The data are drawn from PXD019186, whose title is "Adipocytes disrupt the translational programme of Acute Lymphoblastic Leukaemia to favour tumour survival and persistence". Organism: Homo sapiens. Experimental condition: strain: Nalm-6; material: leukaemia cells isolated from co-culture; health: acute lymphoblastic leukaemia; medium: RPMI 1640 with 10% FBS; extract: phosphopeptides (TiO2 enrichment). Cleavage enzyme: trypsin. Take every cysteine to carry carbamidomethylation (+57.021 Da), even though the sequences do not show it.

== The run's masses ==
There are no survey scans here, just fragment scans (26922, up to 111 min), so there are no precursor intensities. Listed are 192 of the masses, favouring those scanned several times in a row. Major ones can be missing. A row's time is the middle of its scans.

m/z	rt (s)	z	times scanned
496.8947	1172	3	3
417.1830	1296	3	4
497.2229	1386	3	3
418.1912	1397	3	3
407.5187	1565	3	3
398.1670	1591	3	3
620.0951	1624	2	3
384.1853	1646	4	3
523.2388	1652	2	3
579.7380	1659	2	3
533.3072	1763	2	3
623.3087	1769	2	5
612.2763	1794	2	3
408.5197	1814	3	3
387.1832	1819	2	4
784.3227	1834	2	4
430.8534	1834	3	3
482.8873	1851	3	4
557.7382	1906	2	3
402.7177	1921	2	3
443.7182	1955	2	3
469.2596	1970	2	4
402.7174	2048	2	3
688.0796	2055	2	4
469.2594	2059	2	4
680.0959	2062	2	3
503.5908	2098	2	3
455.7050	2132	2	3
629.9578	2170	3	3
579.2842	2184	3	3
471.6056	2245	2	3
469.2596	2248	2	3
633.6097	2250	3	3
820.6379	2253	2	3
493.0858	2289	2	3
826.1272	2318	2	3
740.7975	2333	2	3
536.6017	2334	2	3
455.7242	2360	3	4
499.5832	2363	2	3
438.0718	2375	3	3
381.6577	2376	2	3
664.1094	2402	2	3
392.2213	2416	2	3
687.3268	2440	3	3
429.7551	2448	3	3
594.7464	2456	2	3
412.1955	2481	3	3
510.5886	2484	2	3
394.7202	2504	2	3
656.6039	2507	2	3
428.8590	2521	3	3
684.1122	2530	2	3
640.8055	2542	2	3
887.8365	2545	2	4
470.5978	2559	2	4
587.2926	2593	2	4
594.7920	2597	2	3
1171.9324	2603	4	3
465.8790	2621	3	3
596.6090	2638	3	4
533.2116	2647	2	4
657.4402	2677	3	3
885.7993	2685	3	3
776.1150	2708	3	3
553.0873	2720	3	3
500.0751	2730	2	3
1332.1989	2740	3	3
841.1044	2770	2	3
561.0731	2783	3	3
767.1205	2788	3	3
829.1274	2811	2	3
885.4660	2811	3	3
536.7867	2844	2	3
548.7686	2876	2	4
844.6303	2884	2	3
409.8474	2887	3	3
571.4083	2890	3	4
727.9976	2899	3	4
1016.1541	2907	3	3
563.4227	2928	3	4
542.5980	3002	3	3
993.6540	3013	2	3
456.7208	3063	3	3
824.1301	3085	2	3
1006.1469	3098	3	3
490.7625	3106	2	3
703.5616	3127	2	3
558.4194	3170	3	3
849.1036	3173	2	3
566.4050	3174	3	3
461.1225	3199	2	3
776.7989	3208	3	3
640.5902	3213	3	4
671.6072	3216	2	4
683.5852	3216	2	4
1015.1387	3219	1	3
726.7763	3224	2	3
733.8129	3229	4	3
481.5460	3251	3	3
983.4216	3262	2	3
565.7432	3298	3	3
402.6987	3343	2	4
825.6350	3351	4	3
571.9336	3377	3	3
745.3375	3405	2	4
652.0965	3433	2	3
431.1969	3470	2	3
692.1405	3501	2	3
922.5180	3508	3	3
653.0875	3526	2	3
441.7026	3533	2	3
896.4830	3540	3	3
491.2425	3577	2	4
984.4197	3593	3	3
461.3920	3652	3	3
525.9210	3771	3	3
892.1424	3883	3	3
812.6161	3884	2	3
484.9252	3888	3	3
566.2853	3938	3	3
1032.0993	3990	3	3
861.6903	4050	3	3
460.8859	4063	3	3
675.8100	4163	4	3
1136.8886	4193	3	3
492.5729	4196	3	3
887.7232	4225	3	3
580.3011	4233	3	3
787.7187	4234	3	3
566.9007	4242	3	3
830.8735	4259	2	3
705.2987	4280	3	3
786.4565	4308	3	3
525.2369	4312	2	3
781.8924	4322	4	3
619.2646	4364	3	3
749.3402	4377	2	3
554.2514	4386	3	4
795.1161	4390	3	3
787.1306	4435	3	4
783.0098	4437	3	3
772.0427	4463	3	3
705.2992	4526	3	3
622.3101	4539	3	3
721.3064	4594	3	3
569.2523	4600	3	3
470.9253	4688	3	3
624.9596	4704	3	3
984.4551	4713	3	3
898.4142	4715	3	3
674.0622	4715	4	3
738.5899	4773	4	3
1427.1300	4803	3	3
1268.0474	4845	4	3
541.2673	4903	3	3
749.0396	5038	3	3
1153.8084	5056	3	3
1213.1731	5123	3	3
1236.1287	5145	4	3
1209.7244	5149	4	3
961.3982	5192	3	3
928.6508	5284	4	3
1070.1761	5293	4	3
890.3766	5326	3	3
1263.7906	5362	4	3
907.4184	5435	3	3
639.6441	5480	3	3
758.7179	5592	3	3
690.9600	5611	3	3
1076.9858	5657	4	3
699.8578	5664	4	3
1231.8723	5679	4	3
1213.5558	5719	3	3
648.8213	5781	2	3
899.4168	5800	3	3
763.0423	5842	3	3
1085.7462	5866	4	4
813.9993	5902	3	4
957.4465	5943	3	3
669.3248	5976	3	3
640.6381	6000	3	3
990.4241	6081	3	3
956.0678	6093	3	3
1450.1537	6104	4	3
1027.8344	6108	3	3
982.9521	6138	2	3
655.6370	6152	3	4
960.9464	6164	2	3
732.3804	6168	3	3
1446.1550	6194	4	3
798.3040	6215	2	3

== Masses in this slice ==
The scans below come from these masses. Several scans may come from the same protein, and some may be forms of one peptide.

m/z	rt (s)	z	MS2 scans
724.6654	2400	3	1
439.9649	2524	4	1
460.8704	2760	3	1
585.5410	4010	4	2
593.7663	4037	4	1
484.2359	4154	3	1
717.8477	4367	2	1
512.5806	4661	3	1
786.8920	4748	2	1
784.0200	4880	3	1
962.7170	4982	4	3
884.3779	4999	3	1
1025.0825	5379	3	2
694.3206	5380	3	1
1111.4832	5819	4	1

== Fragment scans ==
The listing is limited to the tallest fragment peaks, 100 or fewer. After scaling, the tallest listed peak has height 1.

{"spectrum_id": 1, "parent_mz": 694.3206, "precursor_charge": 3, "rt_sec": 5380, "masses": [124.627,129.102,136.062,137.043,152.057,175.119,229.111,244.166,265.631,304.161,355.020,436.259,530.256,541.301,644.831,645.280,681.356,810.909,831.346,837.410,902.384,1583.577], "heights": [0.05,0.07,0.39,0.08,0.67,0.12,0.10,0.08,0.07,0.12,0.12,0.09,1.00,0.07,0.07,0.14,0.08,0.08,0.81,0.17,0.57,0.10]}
Leading candidate: AAVQELSSS(ph)ILAGEDPEER
Confidence in the match: weak
Not ruled out: AAVQELS(ph)SSILAGEDPEER, very weak; AAVQELSS(ph)SILAGEDPEER, very weak
The peaks do not settle the modification site.
Explained peaks, taking the likeliest candidate: 530.256 -> y4, 831.346 -> y7, 902.384 -> y8, 645.280 -> y5, 175.119 -> y1, 304.161 -> y2, 681.356 -> b7-H2O, 265.631 -> y4 2+

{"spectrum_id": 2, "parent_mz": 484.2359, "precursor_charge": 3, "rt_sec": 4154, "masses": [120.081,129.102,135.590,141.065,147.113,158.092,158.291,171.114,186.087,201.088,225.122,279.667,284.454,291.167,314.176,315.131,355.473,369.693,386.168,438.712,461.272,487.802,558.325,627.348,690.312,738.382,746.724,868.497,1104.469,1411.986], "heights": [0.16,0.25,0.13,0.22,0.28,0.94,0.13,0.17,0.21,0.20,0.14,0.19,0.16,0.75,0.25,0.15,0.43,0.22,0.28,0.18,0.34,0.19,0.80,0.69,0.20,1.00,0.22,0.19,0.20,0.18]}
Leading candidate: NAEAVLQS(ph)PGLSGK
Confidence in the match: very strong
Explained peaks: 158.092 -> a2, 558.325 -> y6, 291.167 -> y3, 627.348 -> y7-H3PO4, 461.272 -> y5, 386.168 -> b4, 147.113 -> y1, 314.176 -> y7-H3PO4 2+, 129.102 -> y1-H2O, 186.087 -> b2, 201.088 -> AE internal, 868.497 -> y9-H3PO4, 279.667 -> y6 2+, 171.114 -> AV internal, 315.131 -> b3

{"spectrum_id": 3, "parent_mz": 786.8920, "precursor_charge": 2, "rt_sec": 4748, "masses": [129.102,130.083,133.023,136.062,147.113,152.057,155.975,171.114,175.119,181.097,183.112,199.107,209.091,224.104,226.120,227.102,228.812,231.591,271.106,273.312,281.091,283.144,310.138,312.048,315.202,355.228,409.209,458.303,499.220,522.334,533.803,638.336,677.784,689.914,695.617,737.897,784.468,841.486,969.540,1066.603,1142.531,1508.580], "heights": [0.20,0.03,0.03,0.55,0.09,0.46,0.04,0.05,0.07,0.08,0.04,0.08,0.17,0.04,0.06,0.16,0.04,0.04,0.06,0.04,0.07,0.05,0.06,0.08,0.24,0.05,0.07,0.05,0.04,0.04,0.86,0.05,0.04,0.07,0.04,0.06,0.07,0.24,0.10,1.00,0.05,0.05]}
Leading candidate: VT(ph)PEPGAGPTQGLLR
Confidence in the match: very strong
Explained peaks: 1066.603 -> y11, 533.803 -> y11 2+, 841.486 -> y8, 209.091 -> PE-H2O internal, 227.102 -> PE internal, 969.540 -> y10, 199.107 -> PT internal, 181.097 -> PT-H2O internal, 409.209 -> b4-H3PO4, 784.468 -> y7, 281.091 -> b2, 175.119 -> y1, 226.120 -> PGA internal, 737.897 -> prec-H3PO4 2+, 458.303 -> y4, 638.336 -> y13-NH3 2+, 171.114 -> GL internal, 183.112 -> b2-H3PO4

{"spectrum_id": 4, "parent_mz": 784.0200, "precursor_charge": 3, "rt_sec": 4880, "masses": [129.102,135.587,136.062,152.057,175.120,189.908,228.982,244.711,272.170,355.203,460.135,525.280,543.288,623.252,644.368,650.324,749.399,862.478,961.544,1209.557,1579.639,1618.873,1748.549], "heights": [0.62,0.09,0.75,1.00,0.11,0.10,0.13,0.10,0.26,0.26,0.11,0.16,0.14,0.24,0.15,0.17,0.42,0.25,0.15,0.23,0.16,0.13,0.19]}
Leading candidate: RPPSPDVIVLS(ph)DNEQPSS(ph)PR
Confidence in the match: moderate
Not ruled out: RPPSPDVIVLS(ph)DNEQPS(ph)SPR, very weak
The peaks do not settle the modification site.
Explained peaks, taking the likeliest candidate: 749.399 -> b7, 272.170 -> y2, 862.478 -> b8, 623.252 -> y5, 650.324 -> b6, 525.280 -> y5-H3PO4, 961.544 -> b9, 175.120 -> y1

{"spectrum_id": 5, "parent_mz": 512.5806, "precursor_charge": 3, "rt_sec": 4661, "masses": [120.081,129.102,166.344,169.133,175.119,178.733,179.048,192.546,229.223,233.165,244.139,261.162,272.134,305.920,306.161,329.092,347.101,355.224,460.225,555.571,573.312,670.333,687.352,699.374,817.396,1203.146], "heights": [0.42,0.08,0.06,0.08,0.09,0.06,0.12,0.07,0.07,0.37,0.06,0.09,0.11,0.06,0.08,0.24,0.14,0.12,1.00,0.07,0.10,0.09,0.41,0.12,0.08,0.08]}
Leading candidate: FIEGCLENLGNNR
Confidence in the match: strong
Explained peaks: 460.225 -> y4, 120.081 -> F immonium, 687.352 -> y6, 233.165 -> a2, 329.092 -> EGC-H2O internal, 347.101 -> EGC internal, 272.134 -> y2-NH3, 573.312 -> y5, 670.333 -> y6-NH3, 261.162 -> b2, 175.119 -> y1

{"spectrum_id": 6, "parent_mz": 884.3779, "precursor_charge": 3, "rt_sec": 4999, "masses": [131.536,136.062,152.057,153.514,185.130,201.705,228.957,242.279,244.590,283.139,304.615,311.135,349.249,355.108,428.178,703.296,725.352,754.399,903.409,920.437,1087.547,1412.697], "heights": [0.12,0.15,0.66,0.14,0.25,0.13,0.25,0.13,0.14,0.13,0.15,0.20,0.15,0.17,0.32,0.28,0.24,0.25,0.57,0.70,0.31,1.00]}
Leading candidate: S(ph)CDGQALPSQDPEVALSLSCGHSR
Confidence in the match: weak
Explained peaks: 1412.697 -> y13, 920.437 -> y17 2+, 903.409 -> y8, 428.178 -> PSQD internal, 703.296 -> y6, 185.130 -> AL internal

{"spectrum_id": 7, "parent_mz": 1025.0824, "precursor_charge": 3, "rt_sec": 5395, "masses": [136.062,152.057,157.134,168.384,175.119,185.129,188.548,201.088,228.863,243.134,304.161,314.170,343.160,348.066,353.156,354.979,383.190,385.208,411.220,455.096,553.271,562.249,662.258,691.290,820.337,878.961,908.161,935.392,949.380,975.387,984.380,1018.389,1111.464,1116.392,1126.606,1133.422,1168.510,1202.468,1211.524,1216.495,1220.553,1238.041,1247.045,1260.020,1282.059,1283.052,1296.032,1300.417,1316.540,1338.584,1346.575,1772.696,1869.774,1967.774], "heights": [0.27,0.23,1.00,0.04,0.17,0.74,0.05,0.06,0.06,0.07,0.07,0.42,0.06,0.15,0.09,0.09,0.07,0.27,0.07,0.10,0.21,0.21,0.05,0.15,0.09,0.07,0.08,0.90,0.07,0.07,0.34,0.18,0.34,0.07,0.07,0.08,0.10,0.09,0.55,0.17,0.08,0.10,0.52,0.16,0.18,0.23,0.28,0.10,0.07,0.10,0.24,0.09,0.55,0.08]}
Leading candidate: ALEAASLSQHPPSLCIS(ph)DS(ph)EEEEEER
Confidence in the match: strong
Not ruled out: ALEAASLSQHPPS(ph)LCISDS(ph)EEEEEER, very weak
The peaks do not settle the modification site.
Explained peaks, taking the likeliest candidate: 157.134 -> a2, 185.129 -> b2, 314.170 -> b3, 984.380 -> y16-H3PO4 2+, 1296.032 -> y22-H3PO4 2+, 385.208 -> b4, 562.249 -> y4, 1018.389 -> y8-H3PO4, 175.119 -> y1, 691.290 -> y5, 1300.417 -> y10-H3PO4, 353.156 -> SQH internal, 820.337 -> y6, 1133.422 -> y9-H3PO4, 1967.774 -> y16-H3PO4, 1116.392 -> y8, 243.134 -> LE internal, 949.380 -> y7, 304.161 -> y2, 201.088 -> EA internal

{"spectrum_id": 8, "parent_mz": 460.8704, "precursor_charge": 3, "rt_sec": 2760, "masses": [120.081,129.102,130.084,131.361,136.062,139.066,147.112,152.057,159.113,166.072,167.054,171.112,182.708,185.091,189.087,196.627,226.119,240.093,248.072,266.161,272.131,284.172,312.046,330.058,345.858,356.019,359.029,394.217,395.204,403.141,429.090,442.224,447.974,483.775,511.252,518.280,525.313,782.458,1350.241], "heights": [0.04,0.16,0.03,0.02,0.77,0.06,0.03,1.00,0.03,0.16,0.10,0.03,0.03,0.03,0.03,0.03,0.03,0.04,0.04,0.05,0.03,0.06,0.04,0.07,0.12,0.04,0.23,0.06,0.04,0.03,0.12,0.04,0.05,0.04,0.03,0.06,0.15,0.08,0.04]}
Leading candidate: SCS(ph)PSSGIIQHK
Confidence in the match: strong
Explained peaks: 129.102 -> y1-H2O, 525.313 -> y4, 782.458 -> y7, 518.280 -> y10-H3PO4 2+, 284.172 -> y2, 266.161 -> y2-H2O, 483.775 -> y9 2+, 248.072 -> b2, 395.204 -> y3-NH3, 147.112 -> y1, 130.084 -> y1-NH3

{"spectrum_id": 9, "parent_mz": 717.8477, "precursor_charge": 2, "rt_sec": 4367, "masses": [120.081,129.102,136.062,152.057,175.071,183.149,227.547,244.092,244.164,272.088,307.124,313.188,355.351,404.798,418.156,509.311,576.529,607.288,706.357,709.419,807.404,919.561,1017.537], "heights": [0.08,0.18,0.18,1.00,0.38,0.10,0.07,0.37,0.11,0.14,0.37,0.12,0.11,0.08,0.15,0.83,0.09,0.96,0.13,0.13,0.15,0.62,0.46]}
Leading candidate: SSDQPLTVPVS(ph)PK
Confidence in the match: very strong
Explained peaks: 607.288 -> y5, 509.311 -> y5-H3PO4, 919.561 -> y9-H3PO4, 1017.537 -> y9, 175.071 -> b2, 244.092 -> DQ internal, 129.102 -> y1-H2O, 418.156 -> b4, 807.404 -> y7, 272.088 -> b3-H2O, 706.357 -> y6, 709.419 -> y7-H3PO4, 313.188 -> y3-H3PO4, 244.164 -> y2

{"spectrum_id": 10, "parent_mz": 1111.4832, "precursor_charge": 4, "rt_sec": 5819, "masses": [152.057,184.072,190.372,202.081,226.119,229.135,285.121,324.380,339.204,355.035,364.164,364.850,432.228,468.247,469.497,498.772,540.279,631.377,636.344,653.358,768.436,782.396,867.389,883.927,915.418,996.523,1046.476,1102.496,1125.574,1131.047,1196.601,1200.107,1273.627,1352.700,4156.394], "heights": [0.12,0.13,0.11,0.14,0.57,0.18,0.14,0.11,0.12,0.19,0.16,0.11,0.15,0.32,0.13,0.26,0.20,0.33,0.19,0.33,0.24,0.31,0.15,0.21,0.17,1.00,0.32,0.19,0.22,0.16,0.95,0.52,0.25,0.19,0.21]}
Leading candidate: LSNPQIEWQNS(ph)TIDSEDGEQFDNM(ox)TDGVAEPMHGSLAGVK
Confidence in the match: very weak
Not ruled out: LSNPQIEWQNSTIDS(ph)EDGEQFDNM(ox)TDGVAEPMHGSLAGVK, very weak; LSNPQIEWQNST(ph)IDSEDGEQFDNM(ox)TDGVAEPMHGSLAGVK, very weak
The peaks do not settle the modification site.
Explained peaks, taking the likeliest candidate: 996.523 -> y10, 1196.601 -> y12, 226.119 -> PQ internal, 631.377 -> y7, 653.358 -> b6, 468.247 -> PQIE internal, 1046.476 -> y20 2+, 782.396 -> b7, 498.772 -> y10 2+, 768.436 -> y8, 1125.574 -> y11, 540.279 -> b5, 636.344 -> b6-NH3, 1352.700 -> y14, 915.418 -> y18 2+, 202.081 -> SN internal, 184.072 -> SN-H2O internal, 339.204 -> PQI internal

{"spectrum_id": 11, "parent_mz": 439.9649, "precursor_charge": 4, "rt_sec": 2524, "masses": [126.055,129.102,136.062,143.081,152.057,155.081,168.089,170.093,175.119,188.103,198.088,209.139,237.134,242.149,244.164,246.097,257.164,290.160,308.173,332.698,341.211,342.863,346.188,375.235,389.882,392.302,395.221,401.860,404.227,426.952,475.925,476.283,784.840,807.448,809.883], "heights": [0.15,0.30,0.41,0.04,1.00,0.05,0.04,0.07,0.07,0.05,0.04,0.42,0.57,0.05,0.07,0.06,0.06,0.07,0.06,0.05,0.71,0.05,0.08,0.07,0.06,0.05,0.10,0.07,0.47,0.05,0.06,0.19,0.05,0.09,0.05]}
Leading candidate: QS(ph)PGSTSPKPPHTLSR
Confidence in the match: weak
Not ruled out: QSPGSTS(ph)PKPPHTLSR, very weak; QSPGS(ph)TSPKPPHTLSR, very weak
The peaks do not settle the modification site.
Explained peaks, taking the likeliest candidate: 404.227 -> y7 2+, 476.283 -> y4, 395.221 -> y7-H2O 2+, 807.448 -> y7, 375.235 -> y3, 175.119 -> y1, 198.088 -> b2-H3PO4

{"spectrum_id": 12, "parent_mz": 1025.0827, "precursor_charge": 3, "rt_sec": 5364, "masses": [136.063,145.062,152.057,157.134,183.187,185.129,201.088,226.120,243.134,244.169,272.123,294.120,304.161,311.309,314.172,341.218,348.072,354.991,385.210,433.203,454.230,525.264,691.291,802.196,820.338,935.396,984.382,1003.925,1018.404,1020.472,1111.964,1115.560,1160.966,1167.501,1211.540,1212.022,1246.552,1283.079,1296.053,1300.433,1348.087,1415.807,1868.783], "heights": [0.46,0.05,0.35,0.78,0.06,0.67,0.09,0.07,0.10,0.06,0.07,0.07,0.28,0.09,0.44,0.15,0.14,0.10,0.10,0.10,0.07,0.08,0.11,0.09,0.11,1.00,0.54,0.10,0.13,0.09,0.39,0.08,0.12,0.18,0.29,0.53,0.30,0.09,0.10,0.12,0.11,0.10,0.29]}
The same precursor as scan 7. The peaks in common include that scan's b2, b3, b4, y2, y5 and y6.
Leading candidate: ALEAASLSQHPPSLCIS(ph)DS(ph)EEEEEER
Confidence in the match: strong
Explained peaks: 157.134 -> a2, 185.129 -> b2, 984.382 -> y16-H3PO4 2+, 314.172 -> b3, 304.161 -> y2, 1018.404 -> y8-H3PO4, 1300.433 -> y10-H3PO4, 691.291 -> y5, 820.338 -> y6, 1296.053 -> y22-H3PO4 2+, 433.203 -> y3, 385.210 -> b4, 525.264 -> b6-H2O, 272.123 -> EAA internal

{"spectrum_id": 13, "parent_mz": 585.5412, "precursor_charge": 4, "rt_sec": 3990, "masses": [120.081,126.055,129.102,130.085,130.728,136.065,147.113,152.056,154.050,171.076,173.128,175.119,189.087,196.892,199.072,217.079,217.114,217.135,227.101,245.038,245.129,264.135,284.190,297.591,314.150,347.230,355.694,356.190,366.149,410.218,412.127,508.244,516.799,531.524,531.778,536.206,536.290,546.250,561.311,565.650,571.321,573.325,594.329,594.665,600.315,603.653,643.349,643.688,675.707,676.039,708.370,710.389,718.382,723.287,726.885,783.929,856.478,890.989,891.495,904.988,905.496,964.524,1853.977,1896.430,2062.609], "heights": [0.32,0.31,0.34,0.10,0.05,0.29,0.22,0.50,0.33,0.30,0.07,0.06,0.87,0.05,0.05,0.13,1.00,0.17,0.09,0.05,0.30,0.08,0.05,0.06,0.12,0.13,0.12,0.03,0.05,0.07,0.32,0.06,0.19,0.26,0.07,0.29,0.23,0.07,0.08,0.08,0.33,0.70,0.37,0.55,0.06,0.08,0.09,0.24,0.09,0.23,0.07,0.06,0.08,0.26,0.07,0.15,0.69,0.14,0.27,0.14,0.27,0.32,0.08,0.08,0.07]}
Leading candidate: SEPFS(ph)PSLRPEPPKHPESIK
Confidence in the match: strong
Explained peaks: 189.087 -> a2, 573.325 -> y5, 856.478 -> y15 2+, 129.102 -> y1-H2O, 571.321 -> y15 3+, 120.081 -> F immonium, 964.524 -> y17-H3PO4 2+, 412.127 -> PFS(ph) internal, 891.495 -> y16-H3PO4 2+ 13C, 531.524 -> y18 4+, 147.113 -> y1, 516.799 -> y9 2+, 890.989 -> y16-H3PO4 2+, 217.079 -> b2, 347.230 -> y3, 355.694 -> y6 2+, 130.085 -> y1-NH3, 708.370 -> y18 3+, 531.778 -> y18 4+ 13C, 710.389 -> y6, 199.072 -> b2-H2O

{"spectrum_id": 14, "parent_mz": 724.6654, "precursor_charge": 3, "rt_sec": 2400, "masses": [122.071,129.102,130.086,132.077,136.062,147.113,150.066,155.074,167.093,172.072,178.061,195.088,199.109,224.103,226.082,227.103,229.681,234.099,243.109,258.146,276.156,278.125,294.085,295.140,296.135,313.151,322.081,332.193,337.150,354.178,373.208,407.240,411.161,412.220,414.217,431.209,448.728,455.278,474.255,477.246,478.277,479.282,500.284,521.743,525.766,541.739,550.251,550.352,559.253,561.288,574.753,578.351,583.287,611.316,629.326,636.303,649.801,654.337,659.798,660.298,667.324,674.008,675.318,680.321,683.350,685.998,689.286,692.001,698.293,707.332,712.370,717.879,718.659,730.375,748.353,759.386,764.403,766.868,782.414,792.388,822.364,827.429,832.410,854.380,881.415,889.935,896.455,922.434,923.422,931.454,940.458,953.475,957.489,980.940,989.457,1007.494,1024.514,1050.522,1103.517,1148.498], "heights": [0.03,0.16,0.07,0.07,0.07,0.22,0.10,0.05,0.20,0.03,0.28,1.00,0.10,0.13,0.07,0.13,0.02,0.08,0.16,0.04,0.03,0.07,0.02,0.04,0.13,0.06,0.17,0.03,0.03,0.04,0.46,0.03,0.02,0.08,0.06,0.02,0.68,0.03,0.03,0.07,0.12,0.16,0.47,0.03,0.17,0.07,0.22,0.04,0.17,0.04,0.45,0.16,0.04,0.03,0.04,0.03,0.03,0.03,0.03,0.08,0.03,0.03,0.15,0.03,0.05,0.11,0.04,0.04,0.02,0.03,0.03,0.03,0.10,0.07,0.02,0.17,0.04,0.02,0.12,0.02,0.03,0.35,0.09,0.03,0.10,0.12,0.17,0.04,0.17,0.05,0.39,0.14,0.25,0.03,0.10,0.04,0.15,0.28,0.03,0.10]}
Leading candidate: NQKPSQVNGAPGS(ph)PTEPAGQK
Confidence in the match: strong
Explained peaks: 448.728 -> b8 2+, 500.284 -> y5, 574.753 -> y11 2+, 827.429 -> y8, 1050.522 -> y11-H3PO4, 147.113 -> y1, 896.455 -> b8, 322.081 -> PGS(ph) internal, 525.766 -> y11-H3PO4 2+, 129.102 -> y1-H2O, 243.109 -> b2, 1024.514 -> b10, 953.475 -> b9, 782.414 -> b7, 1148.498 -> y11, 412.220 -> PSQV internal, 730.375 -> y7, 130.086 -> y1-NH3, 226.082 -> b2-NH3, 477.246 -> b9 2+, 414.217 -> y8 2+, 313.151 -> PSQ internal, 683.350 -> b6, 354.178 -> b3-NH3, 583.287 -> PSQVNG internal, 1007.494 -> b10-NH3, 629.326 -> y6, 295.140 -> PSQ-H2O internal, 764.403 -> b7-H2O, 258.146 -> y2-NH3, 561.288 -> b11 2+, 332.193 -> y3, 611.316 -> y6-H2O, 712.370 -> y7-H2O

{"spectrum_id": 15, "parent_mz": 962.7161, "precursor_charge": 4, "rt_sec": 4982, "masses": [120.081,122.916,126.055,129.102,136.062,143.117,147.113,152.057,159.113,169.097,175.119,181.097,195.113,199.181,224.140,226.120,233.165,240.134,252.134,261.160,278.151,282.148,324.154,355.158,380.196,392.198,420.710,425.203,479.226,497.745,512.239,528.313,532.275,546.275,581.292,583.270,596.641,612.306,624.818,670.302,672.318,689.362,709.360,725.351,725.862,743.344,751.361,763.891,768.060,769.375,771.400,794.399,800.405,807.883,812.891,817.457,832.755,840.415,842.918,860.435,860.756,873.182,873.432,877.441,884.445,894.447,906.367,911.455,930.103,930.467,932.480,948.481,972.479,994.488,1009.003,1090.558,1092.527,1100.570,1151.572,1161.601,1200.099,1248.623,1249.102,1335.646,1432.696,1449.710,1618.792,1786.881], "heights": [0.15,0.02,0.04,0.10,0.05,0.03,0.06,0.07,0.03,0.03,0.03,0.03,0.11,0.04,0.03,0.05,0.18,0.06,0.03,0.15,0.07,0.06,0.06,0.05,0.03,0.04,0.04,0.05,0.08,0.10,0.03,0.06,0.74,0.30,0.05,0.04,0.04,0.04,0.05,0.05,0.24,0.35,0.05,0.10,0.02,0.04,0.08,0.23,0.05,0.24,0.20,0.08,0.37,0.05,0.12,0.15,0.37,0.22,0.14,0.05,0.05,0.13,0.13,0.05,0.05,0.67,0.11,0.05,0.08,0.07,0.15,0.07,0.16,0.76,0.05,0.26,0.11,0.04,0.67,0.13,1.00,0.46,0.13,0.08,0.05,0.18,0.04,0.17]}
Leading candidate: IFPPETSASVAAT(ph)PPPSTASAPAAVNSSASADKPLSNMK
Confidence in the match: moderate
Not ruled out: IFPPETS(ph)ASVAATPPPSTASAPAAVNSSASADKPLSNMK, very weak
The peaks do not settle the modification site.
Explained peaks, taking the likeliest candidate: 1200.099 -> y25 2+, 894.447 -> y18 2+, 1151.572 -> y24 2+, 1248.623 -> y12, 800.405 -> y25 3+, 832.755 -> y26 3+, 689.362 -> y6, 1090.558 -> y10, 233.165 -> a2, 1449.710 -> y14, 120.081 -> F immonium, 261.160 -> b2, 817.457 -> y7, 932.480 -> y8, 1161.601 -> y11, 195.113 -> PP internal, 129.102 -> y1-H2O, 725.351 -> y14 2+, 1335.646 -> y13, 479.226 -> y4, 930.467 -> b9, 278.151 -> y2, 240.134 -> APA internal, 282.148 -> PPS internal, 324.154 -> PPE internal, 147.113 -> y1, 624.818 -> y12 2+, 425.203 -> PPET internal, 1432.696 -> y14-NH3, 768.060 -> y24 3+, 581.292 -> y11 2+, 1009.003 -> y21 2+, 392.198 -> y3, 1100.570 -> b11, 583.270 -> PPETSA internal, 596.641 -> y18 3+, 169.097 -> AP internal, 512.239 -> PPETS internal

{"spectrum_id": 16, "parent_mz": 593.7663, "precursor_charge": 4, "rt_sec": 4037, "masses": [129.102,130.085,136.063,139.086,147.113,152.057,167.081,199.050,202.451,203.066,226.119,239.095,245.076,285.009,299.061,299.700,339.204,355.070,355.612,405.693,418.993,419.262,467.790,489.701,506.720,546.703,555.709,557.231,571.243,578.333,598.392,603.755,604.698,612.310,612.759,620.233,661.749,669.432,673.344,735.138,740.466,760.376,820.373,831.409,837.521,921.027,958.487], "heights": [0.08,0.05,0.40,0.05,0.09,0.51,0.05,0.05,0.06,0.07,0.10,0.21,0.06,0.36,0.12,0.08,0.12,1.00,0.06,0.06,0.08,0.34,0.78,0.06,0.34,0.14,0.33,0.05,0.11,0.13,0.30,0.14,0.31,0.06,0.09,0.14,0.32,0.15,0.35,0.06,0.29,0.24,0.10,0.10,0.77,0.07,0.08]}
Leading candidate: KRES(ph)ES(ph)ESDETPPAAPQLIK
Confidence in the match: weak
Not ruled out: KRES(ph)ESES(ph)DETPPAAPQLIK, very weak; KRESES(ph)ES(ph)DETPPAAPQLIK, very weak
The peaks do not settle the modification site.
Explained peaks, taking the likeliest candidate: 467.790 -> y9 2+, 837.521 -> y8, 419.262 -> y8 2+, 555.709 -> b9-H3PO4 2+, 604.698 -> b9 2+, 598.392 -> y5, 740.466 -> y7, 669.432 -> y6, 620.233 -> b10-H3PO4 2+, 578.333 -> PAAPQL internal, 339.204 -> PQL internal, 147.113 -> y1, 129.102 -> y1-H2O, 299.700 -> y5 2+, 612.310 -> b5-H3PO4, 130.085 -> y1-NH3

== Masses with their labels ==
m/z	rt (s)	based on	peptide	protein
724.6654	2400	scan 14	NQKPSQVNGAPGS(ph)PTEPAGQK	MYBBP1A
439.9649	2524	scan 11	QS(ph)PGSTSPKPPHTLSR (site uncertain)	RRP8
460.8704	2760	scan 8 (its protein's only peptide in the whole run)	SCS(ph)PSSGIIQHK	ZNF655 (rests on one peptide)
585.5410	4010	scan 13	SEPFS(ph)PSLRPEPPKHPESIK	BRD4
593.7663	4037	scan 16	KRES(ph)ES(ph)ESDETPPAAPQLIK (site uncertain)	DKC1
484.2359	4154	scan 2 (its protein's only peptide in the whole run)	NAEAVLQS(ph)PGLSGK	FLII (rests on one peptide)
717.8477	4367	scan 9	SSDQPLTVPVS(ph)PK	TPX2
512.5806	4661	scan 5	FIEGCLENLGNNR	USP34
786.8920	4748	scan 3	VT(ph)PEPGAGPTQGLLR	GATAD2A
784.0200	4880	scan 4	RPPSPDVIVLS(ph)DNEQPSS(ph)PR (site uncertain)	GATAD2A
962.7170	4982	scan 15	IFPPETSASVAAT(ph)PPPSTASAPAAVNSSASADKPLSNMK (site uncertain)	PARP1
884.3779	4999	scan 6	S(ph)CDGQALPSQDPEVALSLSCGHSR (uncertain)	USP34, if the peptide is right
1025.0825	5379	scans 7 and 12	ALEAASLSQHPPSLCIS(ph)DS(ph)EEEEEER (site uncertain)	RRP8
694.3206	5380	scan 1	AAVQELSSS(ph)ILAGEDPEER (site uncertain)	PSEN1
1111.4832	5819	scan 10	LSNPQIEWQNS(ph)TIDSEDGEQFDNM(ox)TDGVAEPMHGSLAGVK (site uncertain)	ADNP

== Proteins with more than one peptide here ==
- Scans 3 and 4: 2 peptides of Transcriptional repressor p66-alpha (GATAD2A, Q86YP4). These scans cover residues 48-62 and 97-116 of its 633 residues.
- Scans 7, 11 and 12: 2 peptides of Ribosomal RNA-processing protein 8 (RRP8, O43159). These scans cover residues 46-71 and 170-185 of its 456 residues.